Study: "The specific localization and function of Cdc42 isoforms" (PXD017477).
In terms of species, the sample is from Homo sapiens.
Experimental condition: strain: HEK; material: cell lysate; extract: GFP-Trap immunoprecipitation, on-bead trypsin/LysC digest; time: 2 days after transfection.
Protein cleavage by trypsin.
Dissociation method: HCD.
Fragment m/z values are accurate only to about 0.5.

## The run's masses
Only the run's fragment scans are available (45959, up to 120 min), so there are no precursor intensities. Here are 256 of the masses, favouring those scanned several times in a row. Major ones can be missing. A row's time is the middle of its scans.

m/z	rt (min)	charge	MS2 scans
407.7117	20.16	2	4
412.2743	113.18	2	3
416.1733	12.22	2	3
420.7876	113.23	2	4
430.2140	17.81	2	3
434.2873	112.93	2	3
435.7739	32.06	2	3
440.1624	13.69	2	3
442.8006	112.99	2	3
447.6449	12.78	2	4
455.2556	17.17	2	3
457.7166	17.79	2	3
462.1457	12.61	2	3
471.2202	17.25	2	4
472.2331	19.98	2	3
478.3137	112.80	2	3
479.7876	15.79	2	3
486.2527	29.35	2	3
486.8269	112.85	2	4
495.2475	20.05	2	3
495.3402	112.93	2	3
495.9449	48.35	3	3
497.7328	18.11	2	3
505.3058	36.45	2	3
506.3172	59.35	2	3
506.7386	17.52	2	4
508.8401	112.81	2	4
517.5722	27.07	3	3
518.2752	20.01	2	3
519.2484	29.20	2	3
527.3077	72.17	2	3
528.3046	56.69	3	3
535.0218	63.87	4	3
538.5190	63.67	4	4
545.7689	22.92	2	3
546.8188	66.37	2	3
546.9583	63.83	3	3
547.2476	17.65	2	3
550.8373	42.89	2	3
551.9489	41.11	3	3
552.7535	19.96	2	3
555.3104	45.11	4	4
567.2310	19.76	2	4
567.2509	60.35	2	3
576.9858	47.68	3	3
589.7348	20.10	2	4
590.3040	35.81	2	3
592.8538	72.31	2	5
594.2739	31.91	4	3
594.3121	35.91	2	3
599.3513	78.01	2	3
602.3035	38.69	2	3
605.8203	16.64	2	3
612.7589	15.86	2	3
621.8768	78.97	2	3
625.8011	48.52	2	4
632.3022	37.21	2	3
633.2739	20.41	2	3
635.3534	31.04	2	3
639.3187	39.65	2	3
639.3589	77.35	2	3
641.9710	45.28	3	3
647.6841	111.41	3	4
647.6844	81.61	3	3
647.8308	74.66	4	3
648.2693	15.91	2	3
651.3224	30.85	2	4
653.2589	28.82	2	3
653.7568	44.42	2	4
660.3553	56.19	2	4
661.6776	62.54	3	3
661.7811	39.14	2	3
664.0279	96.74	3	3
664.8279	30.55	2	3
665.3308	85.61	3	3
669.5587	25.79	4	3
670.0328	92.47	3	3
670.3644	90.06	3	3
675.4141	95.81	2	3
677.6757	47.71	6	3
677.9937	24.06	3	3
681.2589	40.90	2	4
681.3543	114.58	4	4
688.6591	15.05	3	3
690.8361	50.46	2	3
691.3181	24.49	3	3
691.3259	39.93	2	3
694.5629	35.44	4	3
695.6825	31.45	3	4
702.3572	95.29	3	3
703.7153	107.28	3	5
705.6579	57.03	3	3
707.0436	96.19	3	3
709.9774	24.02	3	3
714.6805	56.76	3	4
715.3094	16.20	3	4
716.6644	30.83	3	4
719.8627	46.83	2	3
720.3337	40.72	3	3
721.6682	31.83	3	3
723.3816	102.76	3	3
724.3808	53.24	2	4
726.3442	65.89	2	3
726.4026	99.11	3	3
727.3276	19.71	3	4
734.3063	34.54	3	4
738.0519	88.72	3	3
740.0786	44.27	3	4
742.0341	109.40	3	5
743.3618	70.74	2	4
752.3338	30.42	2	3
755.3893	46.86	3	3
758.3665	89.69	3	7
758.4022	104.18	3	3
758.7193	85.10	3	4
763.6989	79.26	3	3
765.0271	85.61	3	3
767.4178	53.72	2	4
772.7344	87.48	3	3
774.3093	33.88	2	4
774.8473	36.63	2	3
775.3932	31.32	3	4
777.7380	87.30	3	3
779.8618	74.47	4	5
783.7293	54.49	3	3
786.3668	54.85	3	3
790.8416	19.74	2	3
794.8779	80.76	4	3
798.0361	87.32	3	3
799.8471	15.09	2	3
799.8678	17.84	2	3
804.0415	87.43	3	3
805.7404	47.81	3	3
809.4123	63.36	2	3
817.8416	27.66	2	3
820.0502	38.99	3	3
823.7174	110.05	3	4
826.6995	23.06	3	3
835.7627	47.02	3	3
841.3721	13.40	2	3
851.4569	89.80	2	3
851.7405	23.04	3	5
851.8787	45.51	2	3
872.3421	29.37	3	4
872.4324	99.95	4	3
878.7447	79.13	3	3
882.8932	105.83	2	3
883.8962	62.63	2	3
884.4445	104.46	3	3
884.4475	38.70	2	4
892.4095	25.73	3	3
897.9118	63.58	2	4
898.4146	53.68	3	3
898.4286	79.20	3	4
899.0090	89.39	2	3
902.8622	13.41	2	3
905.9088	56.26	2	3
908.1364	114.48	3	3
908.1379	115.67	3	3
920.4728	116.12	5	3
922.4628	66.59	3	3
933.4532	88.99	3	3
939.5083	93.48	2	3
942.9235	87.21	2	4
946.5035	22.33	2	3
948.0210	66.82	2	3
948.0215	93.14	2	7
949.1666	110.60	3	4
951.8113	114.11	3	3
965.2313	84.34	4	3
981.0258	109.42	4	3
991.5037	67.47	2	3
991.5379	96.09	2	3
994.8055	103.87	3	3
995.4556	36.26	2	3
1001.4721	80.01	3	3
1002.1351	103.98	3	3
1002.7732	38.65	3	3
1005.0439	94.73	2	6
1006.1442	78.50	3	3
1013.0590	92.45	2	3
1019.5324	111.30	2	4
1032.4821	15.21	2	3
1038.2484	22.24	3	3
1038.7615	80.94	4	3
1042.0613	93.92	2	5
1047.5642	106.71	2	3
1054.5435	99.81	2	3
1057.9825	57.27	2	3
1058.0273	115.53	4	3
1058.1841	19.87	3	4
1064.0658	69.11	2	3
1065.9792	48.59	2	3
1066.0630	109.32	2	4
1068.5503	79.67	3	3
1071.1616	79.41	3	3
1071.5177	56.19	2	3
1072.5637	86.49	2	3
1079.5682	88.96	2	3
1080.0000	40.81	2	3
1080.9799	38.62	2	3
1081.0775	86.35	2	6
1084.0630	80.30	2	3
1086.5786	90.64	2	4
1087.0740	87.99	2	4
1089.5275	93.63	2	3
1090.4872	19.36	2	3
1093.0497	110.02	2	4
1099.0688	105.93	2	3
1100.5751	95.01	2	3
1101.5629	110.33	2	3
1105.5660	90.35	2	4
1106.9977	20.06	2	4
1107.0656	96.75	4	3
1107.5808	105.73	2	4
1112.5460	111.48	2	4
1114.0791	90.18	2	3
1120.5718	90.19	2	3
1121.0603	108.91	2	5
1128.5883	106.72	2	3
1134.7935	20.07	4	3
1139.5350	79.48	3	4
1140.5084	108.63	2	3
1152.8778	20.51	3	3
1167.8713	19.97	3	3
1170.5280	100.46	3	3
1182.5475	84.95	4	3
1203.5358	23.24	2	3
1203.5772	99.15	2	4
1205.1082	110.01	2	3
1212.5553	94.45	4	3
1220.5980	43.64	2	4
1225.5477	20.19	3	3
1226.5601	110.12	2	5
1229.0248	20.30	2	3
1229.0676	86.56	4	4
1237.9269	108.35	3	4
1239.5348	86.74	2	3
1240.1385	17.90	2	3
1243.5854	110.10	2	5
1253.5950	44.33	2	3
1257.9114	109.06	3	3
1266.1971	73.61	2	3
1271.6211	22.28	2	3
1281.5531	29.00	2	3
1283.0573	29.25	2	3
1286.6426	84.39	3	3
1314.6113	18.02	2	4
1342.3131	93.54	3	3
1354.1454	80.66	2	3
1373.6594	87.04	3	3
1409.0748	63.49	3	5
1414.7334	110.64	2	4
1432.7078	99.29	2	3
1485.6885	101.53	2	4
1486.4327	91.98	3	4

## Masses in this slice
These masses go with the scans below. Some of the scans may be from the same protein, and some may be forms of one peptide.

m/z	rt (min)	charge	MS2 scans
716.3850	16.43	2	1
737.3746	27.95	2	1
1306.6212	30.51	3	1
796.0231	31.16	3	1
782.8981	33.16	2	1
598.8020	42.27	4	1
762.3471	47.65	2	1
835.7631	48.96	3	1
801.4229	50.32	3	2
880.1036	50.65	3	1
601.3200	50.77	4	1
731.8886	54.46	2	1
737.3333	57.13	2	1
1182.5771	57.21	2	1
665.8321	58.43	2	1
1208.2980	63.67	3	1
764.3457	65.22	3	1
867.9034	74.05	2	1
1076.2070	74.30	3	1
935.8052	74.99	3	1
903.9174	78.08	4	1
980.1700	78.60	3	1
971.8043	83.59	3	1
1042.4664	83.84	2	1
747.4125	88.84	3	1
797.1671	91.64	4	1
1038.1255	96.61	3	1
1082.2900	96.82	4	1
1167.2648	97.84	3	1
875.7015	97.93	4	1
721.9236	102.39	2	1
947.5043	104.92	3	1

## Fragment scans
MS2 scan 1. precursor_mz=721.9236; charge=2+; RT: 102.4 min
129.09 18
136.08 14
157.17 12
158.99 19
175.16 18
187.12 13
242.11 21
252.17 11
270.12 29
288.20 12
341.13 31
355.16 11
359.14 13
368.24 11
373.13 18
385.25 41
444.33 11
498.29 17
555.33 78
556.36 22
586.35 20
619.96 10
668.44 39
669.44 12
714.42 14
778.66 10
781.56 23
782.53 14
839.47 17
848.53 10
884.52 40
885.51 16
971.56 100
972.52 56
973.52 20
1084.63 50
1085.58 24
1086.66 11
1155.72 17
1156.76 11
Peak labels: y1 +R (175.16), y3 +PL (385.25), y4 +L (498.29), y5 +G (555.33), y6 +L (668.44), y7 +L (781.56), y8 +C (884.52), y9 +S (971.56), y10 +L (1084.63), y11 +A (1155.72), b2 +VS (187.12), b4 +TA (359.14), y1-H2O (157.17), y3-NH3 (368.24), y12-H2O(2+) (619.96), b3-H2O (270.12), b4-H2O (341.13), a2 (158.99), a5 (444.33), y2 or b3 (288.20), y5 13C (556.36), y6 13C (669.44), y7 13C (782.53), y8 13C (885.51), y9 13C (972.52), y10 13C (1085.58), y11 13C (1156.76)
Best match: VSTALSCLLGLPLR, 90%

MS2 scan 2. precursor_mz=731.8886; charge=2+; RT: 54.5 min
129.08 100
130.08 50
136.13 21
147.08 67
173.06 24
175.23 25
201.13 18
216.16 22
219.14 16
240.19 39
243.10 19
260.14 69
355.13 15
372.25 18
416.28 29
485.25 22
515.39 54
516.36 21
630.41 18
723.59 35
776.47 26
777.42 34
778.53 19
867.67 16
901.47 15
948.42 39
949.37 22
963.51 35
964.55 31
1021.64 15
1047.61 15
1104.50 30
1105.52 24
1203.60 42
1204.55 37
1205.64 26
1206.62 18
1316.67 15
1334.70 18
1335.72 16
Peak labels: y1 +K (147.08), y2 +I (260.14), y4 +GV (416.28), y5 +V (515.39), y6 +D (630.41), y7 +F (777.42), y8 +W (963.51), y10 +NQ (1205.64), y11 +E (1334.70), b3 +KEN (372.25), b7 (948.42), b8 +V (1047.61), b9 +G (1104.50), b10 +V (1203.60), b11 +I (1316.67), y1-H2O (129.08), y2-NH3 (243.10), b2-H2O (240.19), b3-NH3 (355.13), y5 13C (516.36), y7 13C (778.53), b7 13C (949.37), b9 13C (1105.52), b10 13C (1204.55), y10 13C (1206.62), y11 13C (1335.72)
Best match: KENQWFDVGVIK, 99%

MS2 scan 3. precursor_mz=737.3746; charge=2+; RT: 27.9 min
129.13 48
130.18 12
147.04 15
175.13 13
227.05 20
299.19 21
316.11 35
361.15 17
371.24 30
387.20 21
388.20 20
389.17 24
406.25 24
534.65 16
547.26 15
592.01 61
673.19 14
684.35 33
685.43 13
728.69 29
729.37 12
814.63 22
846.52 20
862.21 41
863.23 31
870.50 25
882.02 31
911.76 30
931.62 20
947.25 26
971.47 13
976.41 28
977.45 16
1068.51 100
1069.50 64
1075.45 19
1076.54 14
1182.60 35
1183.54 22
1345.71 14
Peak labels: y1 +R (175.13), y5 (547.26), y6 +H (684.35), y7 +W (870.50), y8 +T (971.47), y9 +P (1068.51), y9(2+) (534.65), y10 +N (1182.60), y10(2+) (592.01), y11 +Y (1345.71), b3 +KYN (406.25), b3-NH3 (389.17), prec-H2O(2+) (728.69), y6 13C (685.43), y9 13C (1069.50), y10 13C (1183.54)
Best match: KYNPTWHCIVGR, 90%

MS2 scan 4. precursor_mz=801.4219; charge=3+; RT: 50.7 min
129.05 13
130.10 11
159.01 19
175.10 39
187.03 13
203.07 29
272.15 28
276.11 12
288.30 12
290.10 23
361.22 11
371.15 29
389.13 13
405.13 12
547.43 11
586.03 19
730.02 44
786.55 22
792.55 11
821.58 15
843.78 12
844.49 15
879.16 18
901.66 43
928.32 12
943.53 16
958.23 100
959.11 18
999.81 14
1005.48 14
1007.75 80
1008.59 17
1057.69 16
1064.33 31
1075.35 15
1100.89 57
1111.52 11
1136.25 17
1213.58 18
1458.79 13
Peak labels: y5 (547.43), y13 (1458.79), y13(2+) (730.02), y14(2+) +L (786.55), y15(2+) +D (843.78), y16(2+) +D (901.66), y17(2+) +I (958.23), y18(2+) +V (1007.75), y20(2+) +SV (1100.89), y21(2+) +A (1136.25), b2 +MA (203.07), b3 +S (290.10), b4 +V (389.13), b17(2+) (928.32), y1-H2O (129.05), b3-H2O (272.15), b4-H2O (371.15), a2 (175.10), a4 (361.22)
Best match: MASVVIDDLPKEGEKQDLSSIK, 90%

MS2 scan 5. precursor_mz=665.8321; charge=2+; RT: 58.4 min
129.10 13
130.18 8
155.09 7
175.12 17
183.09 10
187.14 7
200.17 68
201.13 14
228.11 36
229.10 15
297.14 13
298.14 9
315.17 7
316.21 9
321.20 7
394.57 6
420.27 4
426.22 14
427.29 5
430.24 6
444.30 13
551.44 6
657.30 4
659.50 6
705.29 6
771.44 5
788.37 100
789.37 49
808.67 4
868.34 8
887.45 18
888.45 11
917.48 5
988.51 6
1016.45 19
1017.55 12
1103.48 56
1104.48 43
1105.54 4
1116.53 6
Peak labels: y1 +R (175.12), y6 (788.37), y6(2+) (394.57), y7 +V (887.45), y8 +E (1016.45), y9 +S (1103.48), b2 +NL (228.11), b3 +S (315.17), b4 +E (444.30), y6-NH3 (771.44), b3-H2O (297.14), b4-H2O (426.22), a2 (200.17), y6 13C (789.37), y7 13C (888.45), y8 13C (1017.55), y9 13C (1104.48)
Best match: NLSEVPQCVWR, 90%

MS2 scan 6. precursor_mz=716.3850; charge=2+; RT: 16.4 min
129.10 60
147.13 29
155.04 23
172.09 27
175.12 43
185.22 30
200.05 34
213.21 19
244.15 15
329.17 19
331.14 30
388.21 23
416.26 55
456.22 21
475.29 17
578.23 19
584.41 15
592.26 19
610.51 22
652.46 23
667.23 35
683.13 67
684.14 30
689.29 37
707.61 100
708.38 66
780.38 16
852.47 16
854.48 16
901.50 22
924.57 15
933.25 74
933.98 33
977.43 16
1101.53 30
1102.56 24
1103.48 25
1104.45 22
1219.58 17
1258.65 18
Peak labels: y1 +K (147.13), y3 +PS (331.14), y4 +G (388.21), y5 +S (475.29), y6 +C (578.23), y11 (1219.58), y11(2+) (610.51), y12(2+) +L (667.23), b2 +VL (213.21), b4 +KD (456.22), b7 +REL (854.48), b10 +CSG (1101.53), y1-H2O (129.10), a2 (185.22), a5 (584.41), prec-H2O(2+) (707.61), b10 13C (1102.56)
Best match: VLKDRELCSGPSK, 90%

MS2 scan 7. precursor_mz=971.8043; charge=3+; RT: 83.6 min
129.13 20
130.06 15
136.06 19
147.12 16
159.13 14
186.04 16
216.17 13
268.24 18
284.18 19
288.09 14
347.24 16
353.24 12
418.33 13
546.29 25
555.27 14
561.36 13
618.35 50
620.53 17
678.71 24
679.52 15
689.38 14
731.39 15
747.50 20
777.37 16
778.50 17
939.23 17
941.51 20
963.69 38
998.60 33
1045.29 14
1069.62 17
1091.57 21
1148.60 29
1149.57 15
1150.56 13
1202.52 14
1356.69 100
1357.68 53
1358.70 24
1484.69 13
Peak labels: y5 (561.36), y6 +G (618.35), y7 +L (731.39), y9 +PL (941.51), y10 +G (998.60), y11 +A (1069.62), y14 +PCS (1356.69), y16 +GA (1484.69), b3(2+) +QTS (159.13), b8 (778.50), b11(2+) +MTV (555.27), b11-H2O or b23(2+) (1091.57), y14 13C (1357.68)
Best match: QTSATSTTMTVM[+15.9949]ATGAPCSAGPLLGPSMAR picked at isotope +1, 60%; or QTSATSTTM[+15.9949]TVMATGAPCSAGPLLGPSMAR picked at isotope +1, 30%

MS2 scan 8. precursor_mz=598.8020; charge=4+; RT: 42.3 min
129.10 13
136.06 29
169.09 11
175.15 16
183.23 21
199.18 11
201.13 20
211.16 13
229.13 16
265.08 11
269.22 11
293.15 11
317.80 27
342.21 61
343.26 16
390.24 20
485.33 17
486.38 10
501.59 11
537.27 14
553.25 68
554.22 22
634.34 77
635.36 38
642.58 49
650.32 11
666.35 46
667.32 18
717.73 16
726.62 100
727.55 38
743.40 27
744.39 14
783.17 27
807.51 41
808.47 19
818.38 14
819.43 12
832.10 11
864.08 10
Peak labels: y1 +R (175.15), y3 +SQ (390.24), y4 +Y (553.25), y5 +L (666.35), b2 +YE (293.15), b14(2+) (864.08), a2 (265.08), y13(2+) or b13(2+) (807.51), immonium Y (136.06), y4 13C (554.22), y5 13C (667.32)
Best match: YEETQKEVHNLNQLLYSQR, 90%

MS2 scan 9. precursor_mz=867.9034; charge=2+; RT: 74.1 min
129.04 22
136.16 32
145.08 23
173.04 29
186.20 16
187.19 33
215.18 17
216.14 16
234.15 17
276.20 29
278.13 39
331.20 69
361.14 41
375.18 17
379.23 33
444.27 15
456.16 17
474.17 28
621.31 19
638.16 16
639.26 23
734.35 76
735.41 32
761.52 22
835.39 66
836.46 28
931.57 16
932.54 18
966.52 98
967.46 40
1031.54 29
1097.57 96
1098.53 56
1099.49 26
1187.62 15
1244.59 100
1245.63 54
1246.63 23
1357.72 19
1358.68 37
Peak labels: y3 +VTR (375.18), y6 +PYV (734.35), y7 +T (835.39), y8 +M (966.52), y9 +M (1097.57), y10 +F (1244.59), y11 +N (1358.68), b2 +TA (173.04), b6 (638.16), y4-H2O (456.16), b6-NH3 (621.31), a2 (145.08), y2 or b3 (276.20), b5-NH3 or y4 (474.17), immonium Y (136.16), y6 13C (735.41), y7 13C (836.46), y8 13C (967.46), y10 13C (1245.63)
Best match: TACTNFMMTPYVVTR, 90%

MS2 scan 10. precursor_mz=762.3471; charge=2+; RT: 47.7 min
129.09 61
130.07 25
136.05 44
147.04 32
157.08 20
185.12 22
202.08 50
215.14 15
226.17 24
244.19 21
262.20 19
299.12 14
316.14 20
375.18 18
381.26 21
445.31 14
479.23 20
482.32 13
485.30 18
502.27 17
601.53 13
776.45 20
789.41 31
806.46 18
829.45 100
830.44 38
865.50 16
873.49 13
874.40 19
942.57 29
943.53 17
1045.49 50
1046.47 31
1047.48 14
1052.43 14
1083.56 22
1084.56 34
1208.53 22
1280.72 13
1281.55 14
Peak labels: y1 +K (147.04), y3 +AY (381.26), y4 +T (482.32), y7 +PSY (829.45), y8 +L (942.57), y9 +C (1045.49), y10 +Y (1208.53), b2 +NS (202.08), b3 +N (316.14), b4 +Y (479.23), y1-H2O (129.09), b2-NH3 (185.12), b3-NH3 (299.12), immonium Y (136.05), y7 13C (830.44), y8 13C (943.53), y9 13C (1046.47)
Best match: NSNYCLPSYTAYK, 90%

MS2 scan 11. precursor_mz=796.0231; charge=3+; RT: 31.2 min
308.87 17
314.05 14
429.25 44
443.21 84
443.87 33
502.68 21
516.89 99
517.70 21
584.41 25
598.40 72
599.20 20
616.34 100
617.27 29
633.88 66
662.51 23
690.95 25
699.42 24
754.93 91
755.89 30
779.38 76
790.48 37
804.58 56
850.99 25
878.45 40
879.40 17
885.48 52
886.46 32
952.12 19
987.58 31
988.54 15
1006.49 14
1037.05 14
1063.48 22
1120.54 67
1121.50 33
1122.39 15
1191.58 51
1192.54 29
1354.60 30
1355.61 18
Peak labels: y6 (616.34), y6(2+) (308.87), y7 +Y (779.38), y8 +V (878.45), y9 +Q (1006.49), y10 +G (1063.48), y11 +G (1120.54), y12 +A (1191.58), y13 +Y (1354.60), b7 (885.48), b7(2+) (443.21), b8(2+) +F (516.89), b9(2+) +Y (598.40), b10(2+) +A (633.88), b11(2+) +G (662.51), b12(2+) +G (690.95), b13(2+) +Q (754.93), b14(2+) +V (804.58), y6 13C (617.27), y8 13C (879.40), b7 13C (886.46), y11 13C (1121.50), y12 13C (1192.54), y13 13C (1355.61)
Best match: TREEECHFYAGGQVYPGEASR, 90%

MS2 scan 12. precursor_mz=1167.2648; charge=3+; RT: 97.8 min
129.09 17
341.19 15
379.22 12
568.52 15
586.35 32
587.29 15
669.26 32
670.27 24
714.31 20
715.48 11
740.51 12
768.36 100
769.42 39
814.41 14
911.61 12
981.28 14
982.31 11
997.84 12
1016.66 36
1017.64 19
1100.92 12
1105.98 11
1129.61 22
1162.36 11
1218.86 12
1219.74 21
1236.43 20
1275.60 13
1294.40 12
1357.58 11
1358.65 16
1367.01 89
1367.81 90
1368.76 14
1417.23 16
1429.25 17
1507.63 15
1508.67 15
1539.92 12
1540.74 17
Peak labels: y3 +CEK (379.22), y9 (1016.66), y10 +L (1129.61), y13 +SQY (1507.63), y17(2+) (981.28), y24(2+) (1367.01), y24(3+) (911.61), y29(3+) (1100.92), b6 (669.26), b7 +V (768.36), y1-H2O (129.09), y11-NH3 (1275.60), b7 13C (769.42), y9 13C (1017.64), y13 13C (1508.67)
Best match: ISSLMHVPPSLFTEPNEISQYLPIKEAVCEK, 90%

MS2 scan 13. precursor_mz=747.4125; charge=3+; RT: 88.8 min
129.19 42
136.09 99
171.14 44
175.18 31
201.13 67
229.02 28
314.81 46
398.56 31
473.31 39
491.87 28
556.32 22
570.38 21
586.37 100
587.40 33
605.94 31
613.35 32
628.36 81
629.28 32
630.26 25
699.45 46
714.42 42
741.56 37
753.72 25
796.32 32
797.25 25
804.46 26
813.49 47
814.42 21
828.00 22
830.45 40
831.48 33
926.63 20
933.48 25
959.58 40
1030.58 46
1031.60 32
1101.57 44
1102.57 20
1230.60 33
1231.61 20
Peak labels: y1 +R (175.18), y4 +ANL (473.31), y5 +L (586.37), y6 +L (699.45), y7 +M (830.45), y8 +E (959.58), y9 +A (1030.58), y10 +A (1101.57), y11 +E (1230.60), b6 (613.35), b11(2+) (570.38), b12(2+) +A (605.94), b16(2+) (828.00), y7-NH3 (813.49), a1 (129.19), y5 13C (587.40), y9 13C (1031.60), y10 13C (1102.57), y11 13C (1231.61)
Best match: RGVNADKVGIEAAEMLLANLR, 99%

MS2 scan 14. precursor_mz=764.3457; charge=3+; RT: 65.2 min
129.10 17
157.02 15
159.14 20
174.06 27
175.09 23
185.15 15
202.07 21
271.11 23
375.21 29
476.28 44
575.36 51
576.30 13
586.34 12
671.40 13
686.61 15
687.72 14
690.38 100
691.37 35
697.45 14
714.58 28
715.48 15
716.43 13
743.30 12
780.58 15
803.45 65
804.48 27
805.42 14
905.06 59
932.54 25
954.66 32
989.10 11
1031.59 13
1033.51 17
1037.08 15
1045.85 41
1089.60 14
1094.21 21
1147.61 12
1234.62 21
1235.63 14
Peak labels: -
Best match: not identified

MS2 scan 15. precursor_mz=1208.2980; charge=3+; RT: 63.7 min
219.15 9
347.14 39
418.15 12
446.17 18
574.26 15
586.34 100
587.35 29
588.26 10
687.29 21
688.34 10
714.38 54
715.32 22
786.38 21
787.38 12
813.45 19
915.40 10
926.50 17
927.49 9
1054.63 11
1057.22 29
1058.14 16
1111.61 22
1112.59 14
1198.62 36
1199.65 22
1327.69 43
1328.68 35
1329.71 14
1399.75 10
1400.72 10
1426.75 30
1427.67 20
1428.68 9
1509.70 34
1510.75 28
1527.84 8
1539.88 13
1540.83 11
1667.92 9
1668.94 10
Peak labels: -
Best match: no peptide assigned

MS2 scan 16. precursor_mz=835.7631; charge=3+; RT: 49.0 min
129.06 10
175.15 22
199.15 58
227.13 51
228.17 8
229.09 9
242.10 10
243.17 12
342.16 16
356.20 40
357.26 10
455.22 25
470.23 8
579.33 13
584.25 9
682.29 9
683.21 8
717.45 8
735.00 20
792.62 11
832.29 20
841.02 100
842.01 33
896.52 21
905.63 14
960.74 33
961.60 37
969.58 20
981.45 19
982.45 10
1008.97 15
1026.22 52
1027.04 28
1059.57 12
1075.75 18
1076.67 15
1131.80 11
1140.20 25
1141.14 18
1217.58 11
Peak labels: y1 +R (175.15), y15(2+) (841.02), y16(2+) +E (905.63), y17(2+) +L (961.60), b2 +EL (243.17), b4 +QV (470.23), b9 (1059.57), y16-H2O(2+) (896.52)
Best match: ELQVILESM[+15.9949]VSLTQELCPVAMR, 35%; or ELQVILESMVSLTQELCPVAM[+15.9949]R, 10%

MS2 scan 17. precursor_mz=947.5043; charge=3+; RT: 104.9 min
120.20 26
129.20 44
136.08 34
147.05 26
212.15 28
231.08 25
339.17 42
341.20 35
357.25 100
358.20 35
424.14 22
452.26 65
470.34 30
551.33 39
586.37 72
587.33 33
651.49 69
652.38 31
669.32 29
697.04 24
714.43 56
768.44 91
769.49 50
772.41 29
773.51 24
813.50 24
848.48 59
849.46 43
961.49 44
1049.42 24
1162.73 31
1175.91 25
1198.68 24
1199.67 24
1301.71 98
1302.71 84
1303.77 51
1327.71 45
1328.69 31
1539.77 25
Against scan 12, the neutral mass is about 659.28 Da lighter. Recurring here: that scan's b6 and b7. Shifted by that mass, divided by the ion's charge: scan 12's y9 to 357.25 (y3 here), y10 to 470.34 (y4 here), y13 to 848.48 (y7 here), y17(2+) to 651.49 (y11(2+) here).
Peak labels: y1 +K (147.05), y3 +PI (357.25), y4 +L (470.34), y7 +SQY (848.48), y8 +I (961.49), y11 +PNE (1301.71), y11(2+) (651.49), b6 (669.32), b7 +V (768.44), b10 +PPS (1049.42), b11 +L (1162.73), b14 +FTE (1539.77), y1-H2O (129.20), y3-H2O (339.17), y4-H2O (452.26), b13-H2O(2+) (697.04), immonium F (120.20), immonium Y (136.08), y3 13C (358.20), b7 13C (769.49), y11 13C (1302.71)
Best match: ISSLMHVPPSLFTEPNEISQYLPIK, 90%

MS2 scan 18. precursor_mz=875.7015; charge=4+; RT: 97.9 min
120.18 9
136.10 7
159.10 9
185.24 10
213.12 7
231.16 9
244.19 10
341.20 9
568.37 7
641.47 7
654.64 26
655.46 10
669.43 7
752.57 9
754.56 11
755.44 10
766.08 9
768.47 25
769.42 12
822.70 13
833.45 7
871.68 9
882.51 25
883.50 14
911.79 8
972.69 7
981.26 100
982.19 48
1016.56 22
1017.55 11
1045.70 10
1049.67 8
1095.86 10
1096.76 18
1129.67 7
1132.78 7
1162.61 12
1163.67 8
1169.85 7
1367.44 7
Same neutral mass as scan 12, in a different charge state and at about the same time. The peaks in common include scan 12's b6, b7, y9, y10, y17(2+) and y24(3+).
Peak labels: y9 (1016.56), y10 +L (1129.67), y13(2+) +SQY (754.56), y17(2+) (981.26), y17(3+) (654.64), y18(2+) +E (1045.70), y20(2+) +FT (1169.85), y24(3+) (911.79), b6 (669.43), b7 +V (768.47), b10 +PPS (1049.67), b11 +L (1162.61), a6 (641.47), b20-H2O(2+) or y19(2+) (1095.86), immonium F (120.18), immonium Y (136.10), b7 13C (769.42), y9 13C (1017.55), b11 13C (1163.67)
Best match: ISSLMHVPPSLFTEPNEISQYLPIKEAVCEK, 90%

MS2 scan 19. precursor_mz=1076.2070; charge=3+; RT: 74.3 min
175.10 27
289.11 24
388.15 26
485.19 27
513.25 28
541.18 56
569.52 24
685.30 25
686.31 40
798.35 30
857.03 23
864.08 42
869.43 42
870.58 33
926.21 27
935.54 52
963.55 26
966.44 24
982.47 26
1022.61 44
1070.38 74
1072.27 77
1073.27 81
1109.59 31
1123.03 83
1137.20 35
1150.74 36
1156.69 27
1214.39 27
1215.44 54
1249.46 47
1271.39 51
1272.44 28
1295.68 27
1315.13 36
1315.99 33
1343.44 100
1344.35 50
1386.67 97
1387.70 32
Peak labels: y9 (935.54), y10 +S (1022.61), y11 +S (1109.59), y21(2+) (1123.03), y23(2+) +AL (1215.44), y25(2+) +SL (1315.13), b3 +SSN (289.11), b5 +DH (541.18), b7 +GS (685.30), b8 +L (798.35), b9 +A (869.43), b10 +L (982.47), a5 (513.25), b2 or y1 (175.10), prec-H2O(3+) (1070.38)
Best match: SSNDHGSLALTPRPQ(deam)LELAESSPAASFLSSR, 55%; or SSNDHGSLALTPRPQLELAESSPAASFLSSR picked at isotope +1, 20%

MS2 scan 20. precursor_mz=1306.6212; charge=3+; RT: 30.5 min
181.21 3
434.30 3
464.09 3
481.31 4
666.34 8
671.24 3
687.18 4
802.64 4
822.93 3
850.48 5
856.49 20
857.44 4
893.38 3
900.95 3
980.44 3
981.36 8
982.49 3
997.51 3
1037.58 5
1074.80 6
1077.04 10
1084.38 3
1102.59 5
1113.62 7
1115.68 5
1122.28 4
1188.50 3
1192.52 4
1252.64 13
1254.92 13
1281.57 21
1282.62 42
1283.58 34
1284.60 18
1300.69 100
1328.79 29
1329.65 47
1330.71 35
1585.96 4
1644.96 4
Peak labels: -
Best match: unassigned

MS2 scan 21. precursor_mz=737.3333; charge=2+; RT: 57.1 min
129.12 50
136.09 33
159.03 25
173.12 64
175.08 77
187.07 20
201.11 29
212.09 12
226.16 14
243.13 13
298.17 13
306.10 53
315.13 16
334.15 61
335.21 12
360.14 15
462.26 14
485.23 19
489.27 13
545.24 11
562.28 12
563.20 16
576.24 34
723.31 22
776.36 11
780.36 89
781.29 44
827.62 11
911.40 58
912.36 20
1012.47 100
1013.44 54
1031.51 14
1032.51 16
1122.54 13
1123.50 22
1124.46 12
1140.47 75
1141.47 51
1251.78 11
Peak labels: y1 +R (175.08), y3 +QG (360.14), y4 +E (489.27), y5 +S (576.24), y6 +F (723.31), y7 +G (780.36), y8 +M (911.40), y9 +T (1012.47), y10 +Q (1140.47), b2 +FW (334.15), b3 +Q (462.26), b4 +T (563.20), y10-H2O (1122.54), y10-NH3 (1123.50), b4-H2O (545.24), a2 (306.10), immonium W (159.03), y7 13C (781.29), y8 13C (912.36), y9 13C (1013.44), y10-NH3 13C (1124.46), y10 13C (1141.47)
Best match: FWQTMGFSEQGR, 99%

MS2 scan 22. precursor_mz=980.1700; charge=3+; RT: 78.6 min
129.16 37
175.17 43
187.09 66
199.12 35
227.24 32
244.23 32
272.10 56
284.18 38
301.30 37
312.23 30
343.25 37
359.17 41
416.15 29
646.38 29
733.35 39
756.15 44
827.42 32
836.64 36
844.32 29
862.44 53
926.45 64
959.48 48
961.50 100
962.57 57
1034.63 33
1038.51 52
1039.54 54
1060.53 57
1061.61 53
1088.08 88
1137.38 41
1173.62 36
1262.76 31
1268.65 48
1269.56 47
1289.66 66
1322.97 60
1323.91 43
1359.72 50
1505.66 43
Peak labels: y1 +R (175.17), y3 +AI (359.17), y6 +SEA (646.38), y7 +S (733.35), y8 +E (862.44), y9 +V (961.50), y10 +V (1060.53), y11 +L (1173.62), y13 +GE (1359.72), b8 (827.42), b9 +V (926.45), b10 +I (1039.54), b12 +TQ (1268.65), y8-H2O (844.32), y9 13C (962.57), b12 13C (1269.56)
Best match: GHLNSTNCVITQPLTGELVVESSEAAIR, 90%

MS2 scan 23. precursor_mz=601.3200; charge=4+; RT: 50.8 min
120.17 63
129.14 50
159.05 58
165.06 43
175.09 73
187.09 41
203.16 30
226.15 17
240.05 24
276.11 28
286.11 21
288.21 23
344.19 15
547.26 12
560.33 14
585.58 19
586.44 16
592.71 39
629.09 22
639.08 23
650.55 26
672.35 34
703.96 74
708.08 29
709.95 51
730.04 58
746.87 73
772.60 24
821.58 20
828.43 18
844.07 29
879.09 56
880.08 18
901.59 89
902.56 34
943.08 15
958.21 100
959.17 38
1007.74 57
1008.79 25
Same neutral mass as scan 4, in a different charge state and at about the same time. Shared peaks include that scan's b2, y5, y13(2+), y15(2+), y16(2+), y17(2+) and y18(2+).
Peak labels: y5 (547.26), y13(2+) (730.04), y15(2+) +DL (844.07), y16(2+) +D (901.59), y17(2+) +I (958.21), y17(3+) (639.08), y18(2+) +V (1007.74), b2 +MA (203.16), b11(2+) (585.58), y1-H2O (129.14), a2 (175.09)
Best match: MASVVIDDLPKEGEKQDLSSIK, 90%

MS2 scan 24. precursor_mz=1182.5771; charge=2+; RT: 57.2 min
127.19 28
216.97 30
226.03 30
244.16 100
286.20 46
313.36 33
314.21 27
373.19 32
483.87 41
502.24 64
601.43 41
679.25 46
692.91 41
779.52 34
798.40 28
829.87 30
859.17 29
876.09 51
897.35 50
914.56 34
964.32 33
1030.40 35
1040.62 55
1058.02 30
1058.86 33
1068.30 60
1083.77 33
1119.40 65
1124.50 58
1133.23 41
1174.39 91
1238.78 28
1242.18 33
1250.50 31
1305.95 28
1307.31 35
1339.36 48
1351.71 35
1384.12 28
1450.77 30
Peak labels: y2 +PK (244.16), y10 (1238.78), y11 +L (1351.71), y12 +V (1450.77), y19(2+) (1133.23), b2 +VW (286.20), b3 +S (373.19), b4 +E (502.24), b5 +V (601.43), b8 +NQA (914.56)
Best match: VWSEVNQAVLDYENRESTPK, 90%

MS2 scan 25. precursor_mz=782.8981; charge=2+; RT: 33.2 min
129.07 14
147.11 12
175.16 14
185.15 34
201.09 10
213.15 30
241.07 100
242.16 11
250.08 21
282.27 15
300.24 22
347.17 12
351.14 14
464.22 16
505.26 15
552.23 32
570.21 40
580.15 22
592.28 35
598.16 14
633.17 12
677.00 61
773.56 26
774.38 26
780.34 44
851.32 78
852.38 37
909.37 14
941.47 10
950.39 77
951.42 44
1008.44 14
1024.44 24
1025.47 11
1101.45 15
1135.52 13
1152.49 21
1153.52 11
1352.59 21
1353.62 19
Peak labels: y1 +K (147.11), y2 +C (250.08), y3 +T (351.14), y4 +L (464.22), y8 (909.37), y9 +D (1024.44), y10 +Q (1152.49), y11(2+) +L (633.17), y12 +S (1352.59), y12(2+) (677.00), b2 +VL (213.15), b3 +S (300.24), b10 (1101.45), y1-H2O (129.07), y10-NH3 (1135.52), b3-H2O (282.27), a2 (185.15), y9 13C (1025.47), y10 13C (1153.52), y12 13C (1353.62)
Best match: VLSLQDKSDDLTCK, 90%

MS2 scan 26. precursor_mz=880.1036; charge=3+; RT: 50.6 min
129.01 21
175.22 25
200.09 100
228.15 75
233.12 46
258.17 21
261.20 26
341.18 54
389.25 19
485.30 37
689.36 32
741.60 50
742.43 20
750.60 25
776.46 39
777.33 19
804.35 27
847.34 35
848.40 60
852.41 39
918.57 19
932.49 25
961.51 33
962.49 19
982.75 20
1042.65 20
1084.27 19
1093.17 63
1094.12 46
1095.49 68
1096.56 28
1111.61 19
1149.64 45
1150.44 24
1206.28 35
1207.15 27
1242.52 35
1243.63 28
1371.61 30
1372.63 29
Peak labels: y1 +R (175.22), y19(2+) (1042.65), y20(2+) +T (1093.17), y21(2+) +I (1149.64), y22(2+) +L (1206.28), b2 +NI (228.15), b3 +L (341.18), b17(2+) (932.49), a2 (200.09), y15(2+) or y22(3+) (804.35), y20-H2O(2+) or y20-NH3(2+) (1084.27)
Best match: NILITTNMMSSQNTANESSNALKR, 90%

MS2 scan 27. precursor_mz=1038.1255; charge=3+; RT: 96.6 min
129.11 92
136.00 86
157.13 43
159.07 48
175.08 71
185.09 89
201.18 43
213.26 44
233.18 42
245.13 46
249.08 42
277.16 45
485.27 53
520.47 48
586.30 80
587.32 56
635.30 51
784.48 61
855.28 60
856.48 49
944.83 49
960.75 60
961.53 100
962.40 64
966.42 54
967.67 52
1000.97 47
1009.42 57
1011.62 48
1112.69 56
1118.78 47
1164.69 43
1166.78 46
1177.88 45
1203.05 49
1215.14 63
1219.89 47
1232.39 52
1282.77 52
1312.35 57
Peak labels: -
Best match: not identified

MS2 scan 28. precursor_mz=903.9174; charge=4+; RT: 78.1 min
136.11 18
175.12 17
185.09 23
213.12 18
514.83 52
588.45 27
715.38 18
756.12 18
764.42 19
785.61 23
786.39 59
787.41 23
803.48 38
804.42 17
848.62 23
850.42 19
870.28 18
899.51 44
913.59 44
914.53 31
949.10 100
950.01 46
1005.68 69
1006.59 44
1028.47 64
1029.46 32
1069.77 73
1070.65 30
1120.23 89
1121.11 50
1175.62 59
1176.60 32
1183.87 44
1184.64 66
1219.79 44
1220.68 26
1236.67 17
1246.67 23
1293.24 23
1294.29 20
Peak labels: y1 +R (175.12), y15(2+) (913.59), y16(2+) +A (949.10), y17(2+) +L (1005.68), y18(2+) +Q (1069.77), y19(2+) +T (1120.23), y20(2+) +Q (1183.87), y21(2+) +A (1219.79), b6 (715.38), b7 +A (786.39), b8 +L (899.51), b9 +E (1028.47), b9(2+) (514.83), b10 +F (1175.62), b10(2+) (588.45), b11 +A (1246.67), b15-NH3(2+) or b15-H2O(2+) (850.42), y22(2+) or b23-H2O(2+) (1293.24), b7 13C (787.41), b9 13C (1029.46), b10 13C (1176.60)
Best match: QRETEAALEFAQTQLAEQGEESRECLTEMER, 90%

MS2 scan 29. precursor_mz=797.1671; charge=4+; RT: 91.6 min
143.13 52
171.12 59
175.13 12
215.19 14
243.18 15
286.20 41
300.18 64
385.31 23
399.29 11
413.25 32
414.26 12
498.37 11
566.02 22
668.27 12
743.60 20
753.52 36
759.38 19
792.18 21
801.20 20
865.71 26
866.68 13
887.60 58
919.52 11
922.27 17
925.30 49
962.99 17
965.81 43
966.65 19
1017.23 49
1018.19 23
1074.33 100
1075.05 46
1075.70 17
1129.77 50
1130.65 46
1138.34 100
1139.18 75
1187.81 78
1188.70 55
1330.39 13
Peak labels: y1 +R (175.13), y12(2+) (743.60), y13(2+) +D (801.20), y14(2+) +E (865.71), y15(2+) +L (922.27), y16(2+) +S (965.81), y17(2+) +C (1017.23), y18(2+) +N (1074.33), y19(2+) +Q (1138.34), y19(3+) (759.38), y20(2+) +V (1187.81), y23(2+) +GDI (1330.39), y23(3+) (887.60), y24(3+) +L (925.30), b2 +AV (171.12), b3 +E (300.18), b4 +L (413.25), a2 (143.13), a4 (385.31), a5 (498.37), b4 13C (414.26)
Best match: AVELLGDIVQNCSLEDSQIEKERDVILR picked at isotope +1, 55%; or AVELLGDIVQN[+0.9840]CSLEDSQIEKERDVILR, 10%; or AVELLGDIVQNCSLEDSQ[+0.9840]IEKERDVILR, 10%; or AVELLGDIVQ[+0.9840]NCSLEDSQIEKERDVILR, 5%

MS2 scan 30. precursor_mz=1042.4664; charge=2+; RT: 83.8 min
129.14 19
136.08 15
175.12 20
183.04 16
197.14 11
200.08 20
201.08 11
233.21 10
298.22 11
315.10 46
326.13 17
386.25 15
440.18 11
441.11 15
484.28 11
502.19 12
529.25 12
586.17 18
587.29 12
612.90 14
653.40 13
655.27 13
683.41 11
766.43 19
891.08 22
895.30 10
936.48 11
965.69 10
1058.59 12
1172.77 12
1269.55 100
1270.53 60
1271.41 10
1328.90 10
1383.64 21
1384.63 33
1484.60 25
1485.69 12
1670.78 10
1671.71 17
Peak labels: y1 +R (175.12), y5 (653.40), y6 +I (766.43), y8 +YE (1058.59), y10 +PN (1269.55), y11 +N (1383.64), y12 +T (1484.60), y14 +DA (1670.78), b2 +AQ (200.08), b3 +D (315.10), b5 +VD (529.25), b2-NH3 (183.04), b3-NH3 (298.22), a4 (386.25), b7-H2O or y11-H2O(2+) (683.41), y7 or b9-NH3 (895.30), immonium Y (136.08), y10 13C (1270.53), y12 13C (1485.69)
Best match: AQDVDATNPNYEIMCMIR, 90%

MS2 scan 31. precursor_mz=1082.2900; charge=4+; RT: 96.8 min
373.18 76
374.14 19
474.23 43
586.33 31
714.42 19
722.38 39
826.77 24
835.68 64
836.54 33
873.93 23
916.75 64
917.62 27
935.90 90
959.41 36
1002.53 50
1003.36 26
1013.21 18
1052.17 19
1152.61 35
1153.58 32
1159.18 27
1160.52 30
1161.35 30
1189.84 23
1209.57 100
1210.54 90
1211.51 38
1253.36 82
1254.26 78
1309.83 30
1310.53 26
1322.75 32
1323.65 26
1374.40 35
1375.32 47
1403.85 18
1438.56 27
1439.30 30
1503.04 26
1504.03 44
Peak labels: y3 +PEK (373.18), y4 +T (474.23), y6 +TF (722.38), y10 (1152.61), y11 +G (1209.57), y12 +I (1322.75), b21(2+) (1160.52), b23(2+) +GQ (1253.36), b24(2+) +L (1309.83), b25(2+) +E (1374.40), b25(3+) (916.75), b27(2+) +GA (1438.56), b27(3+) (959.41), b28(2+) +E (1503.04), b28(3+) (1002.53), y3 13C (374.14), y11 13C (1210.54), y12 13C (1323.65)
Best match: STPGLRPQHLSGLEMIRDLCDGQLEGAEIGSTEITFTPEK, 90%

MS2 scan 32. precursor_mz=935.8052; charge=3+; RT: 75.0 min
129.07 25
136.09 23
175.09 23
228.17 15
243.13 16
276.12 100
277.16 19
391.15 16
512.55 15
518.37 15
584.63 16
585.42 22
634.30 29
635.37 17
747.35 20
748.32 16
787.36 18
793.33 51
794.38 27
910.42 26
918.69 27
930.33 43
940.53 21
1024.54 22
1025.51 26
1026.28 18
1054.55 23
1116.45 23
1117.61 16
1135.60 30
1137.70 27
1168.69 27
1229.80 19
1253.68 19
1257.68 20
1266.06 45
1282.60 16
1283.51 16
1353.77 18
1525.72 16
Peak labels: y1 +R (175.09), y2 +T (276.12), y3 +D (391.15), y5 +KD (634.30), y6 +I (747.35), y7 +Y (910.42), y8 +N (1024.54), y9 +I (1137.70), y11 +TD (1353.77), b4 (518.37), b6 +FQ (793.33), b7 +F (940.53), b8 +N (1054.55), b9 +N (1168.69), b21(2+) (1266.06), y19-H2O(2+) (1135.60), a1 (129.07), a10 (1253.68), y15(3+) or b9(2+) (584.63), immonium Y (136.09), b6 13C (794.38)
Best match: RLFTFQFNNLGNTDINYIKDDTR, 99%

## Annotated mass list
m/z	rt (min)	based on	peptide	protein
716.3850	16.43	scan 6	VLKDRELCSGPSK	MPG
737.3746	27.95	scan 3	KYNPTWHCIVGR	DYNLL1 (or a close relative)
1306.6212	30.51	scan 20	no label	-
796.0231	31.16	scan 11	TREEECHFYAGGQVYPGEASR	PRDX4
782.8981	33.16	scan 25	VLSLQDKSDDLTCK	PARS2
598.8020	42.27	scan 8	YEETQKEVHNLNQLLYSQR	CEP55
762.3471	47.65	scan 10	NSNYCLPSYTAYK	USP15
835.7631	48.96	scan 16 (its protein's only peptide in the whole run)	ELQVILESM[+15.9949]VSLTQELCPVAMR (only a guess)	CARMIL3, if the peptide is right (rests on one peptide)
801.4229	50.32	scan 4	MASVVIDDLPKEGEKQDLSSIK	ERCC6L
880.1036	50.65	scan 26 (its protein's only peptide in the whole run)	NILITTNMMSSQNTANESSNALKR	TAF9 (rests on one peptide)
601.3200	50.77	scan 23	MASVVIDDLPKEGEKQDLSSIK	ERCC6L
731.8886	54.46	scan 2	KENQWFDVGVIK	HCFC1
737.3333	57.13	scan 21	FWQTMGFSEQGR	TSEN54
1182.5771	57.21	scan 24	VWSEVNQAVLDYENRESTPK	GID8
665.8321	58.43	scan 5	NLSEVPQCVWR	LRRC40
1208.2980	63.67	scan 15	no label	-
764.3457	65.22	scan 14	no label	-
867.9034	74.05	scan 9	TACTNFMMTPYVVTR	MAPK9
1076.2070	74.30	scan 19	SSNDHGSLALTPRPQ(deam)LELAESSPAASFLSSR (uncertain)	DPH2, if the peptide is right
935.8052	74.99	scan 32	RLFTFQFNNLGNTDINYIKDDTR	USP15
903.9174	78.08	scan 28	QRETEAALEFAQTQLAEQGEESRECLTEMER	GID8
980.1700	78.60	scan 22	GHLNSTNCVITQPLTGELVVESSEAAIR	VPS26C
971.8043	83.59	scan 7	QTSATSTTMTVM[+15.9949]ATGAPCSAGPLLGPSMAR picked at isotope +1 (site uncertain)	HCFC1
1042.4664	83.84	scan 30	AQDVDATNPNYEIMCMIR	KIF2A
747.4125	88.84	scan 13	RGVNADKVGIEAAEMLLANLR	RTCA
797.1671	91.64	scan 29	AVELLGDIVQNCSLEDSQIEKERDVILR picked at isotope +1 (modification uncertain)	UQCRC1
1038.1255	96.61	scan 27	no label	-
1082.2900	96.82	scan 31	STPGLRPQHLSGLEMIRDLCDGQLEGAEIGSTEITFTPEK	RTCA
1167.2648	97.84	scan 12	ISSLMHVPPSLFTEPNEISQYLPIKEAVCEK	TIPRL
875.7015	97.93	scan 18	ISSLMHVPPSLFTEPNEISQYLPIKEAVCEK	TIPRL
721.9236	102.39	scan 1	VSTALSCLLGLPLR	RTCA
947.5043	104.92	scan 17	ISSLMHVPPSLFTEPNEISQYLPIK	TIPRL

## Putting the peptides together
- Scans 1, 13 and 31: 3 peptides of RNA 3'-terminal phosphate cyclase (RTCA, O00442). These scans cover residues 22-35, 44-83 and 266-286 of its 366 residues.
- Scans 2 and 7: 2 peptides of Host cell factor 1 (HCFC1, P51610). These scans cover residues 1170-1199 and 1808-1819 of its 2035 residues.
- Scans 10 and 32: 2 peptides of Ubiquitin carboxyl-terminal hydrolase 15 (USP15, Q9Y4E8). These scans cover residues 260-272 and 710-732 of its 981 residues.
- Scans 12, 17 and 18: 2 peptides of TIP41-like protein (TIPRL, O75663). These scans cover residues 221-251 of its 272 residues.
- Scans 24 and 28: 2 peptides of Glucose-induced degradation protein 8 homolog (GID8, Q9NWU2). These scans cover residues 115-145 and 172-191 of its 228 residues.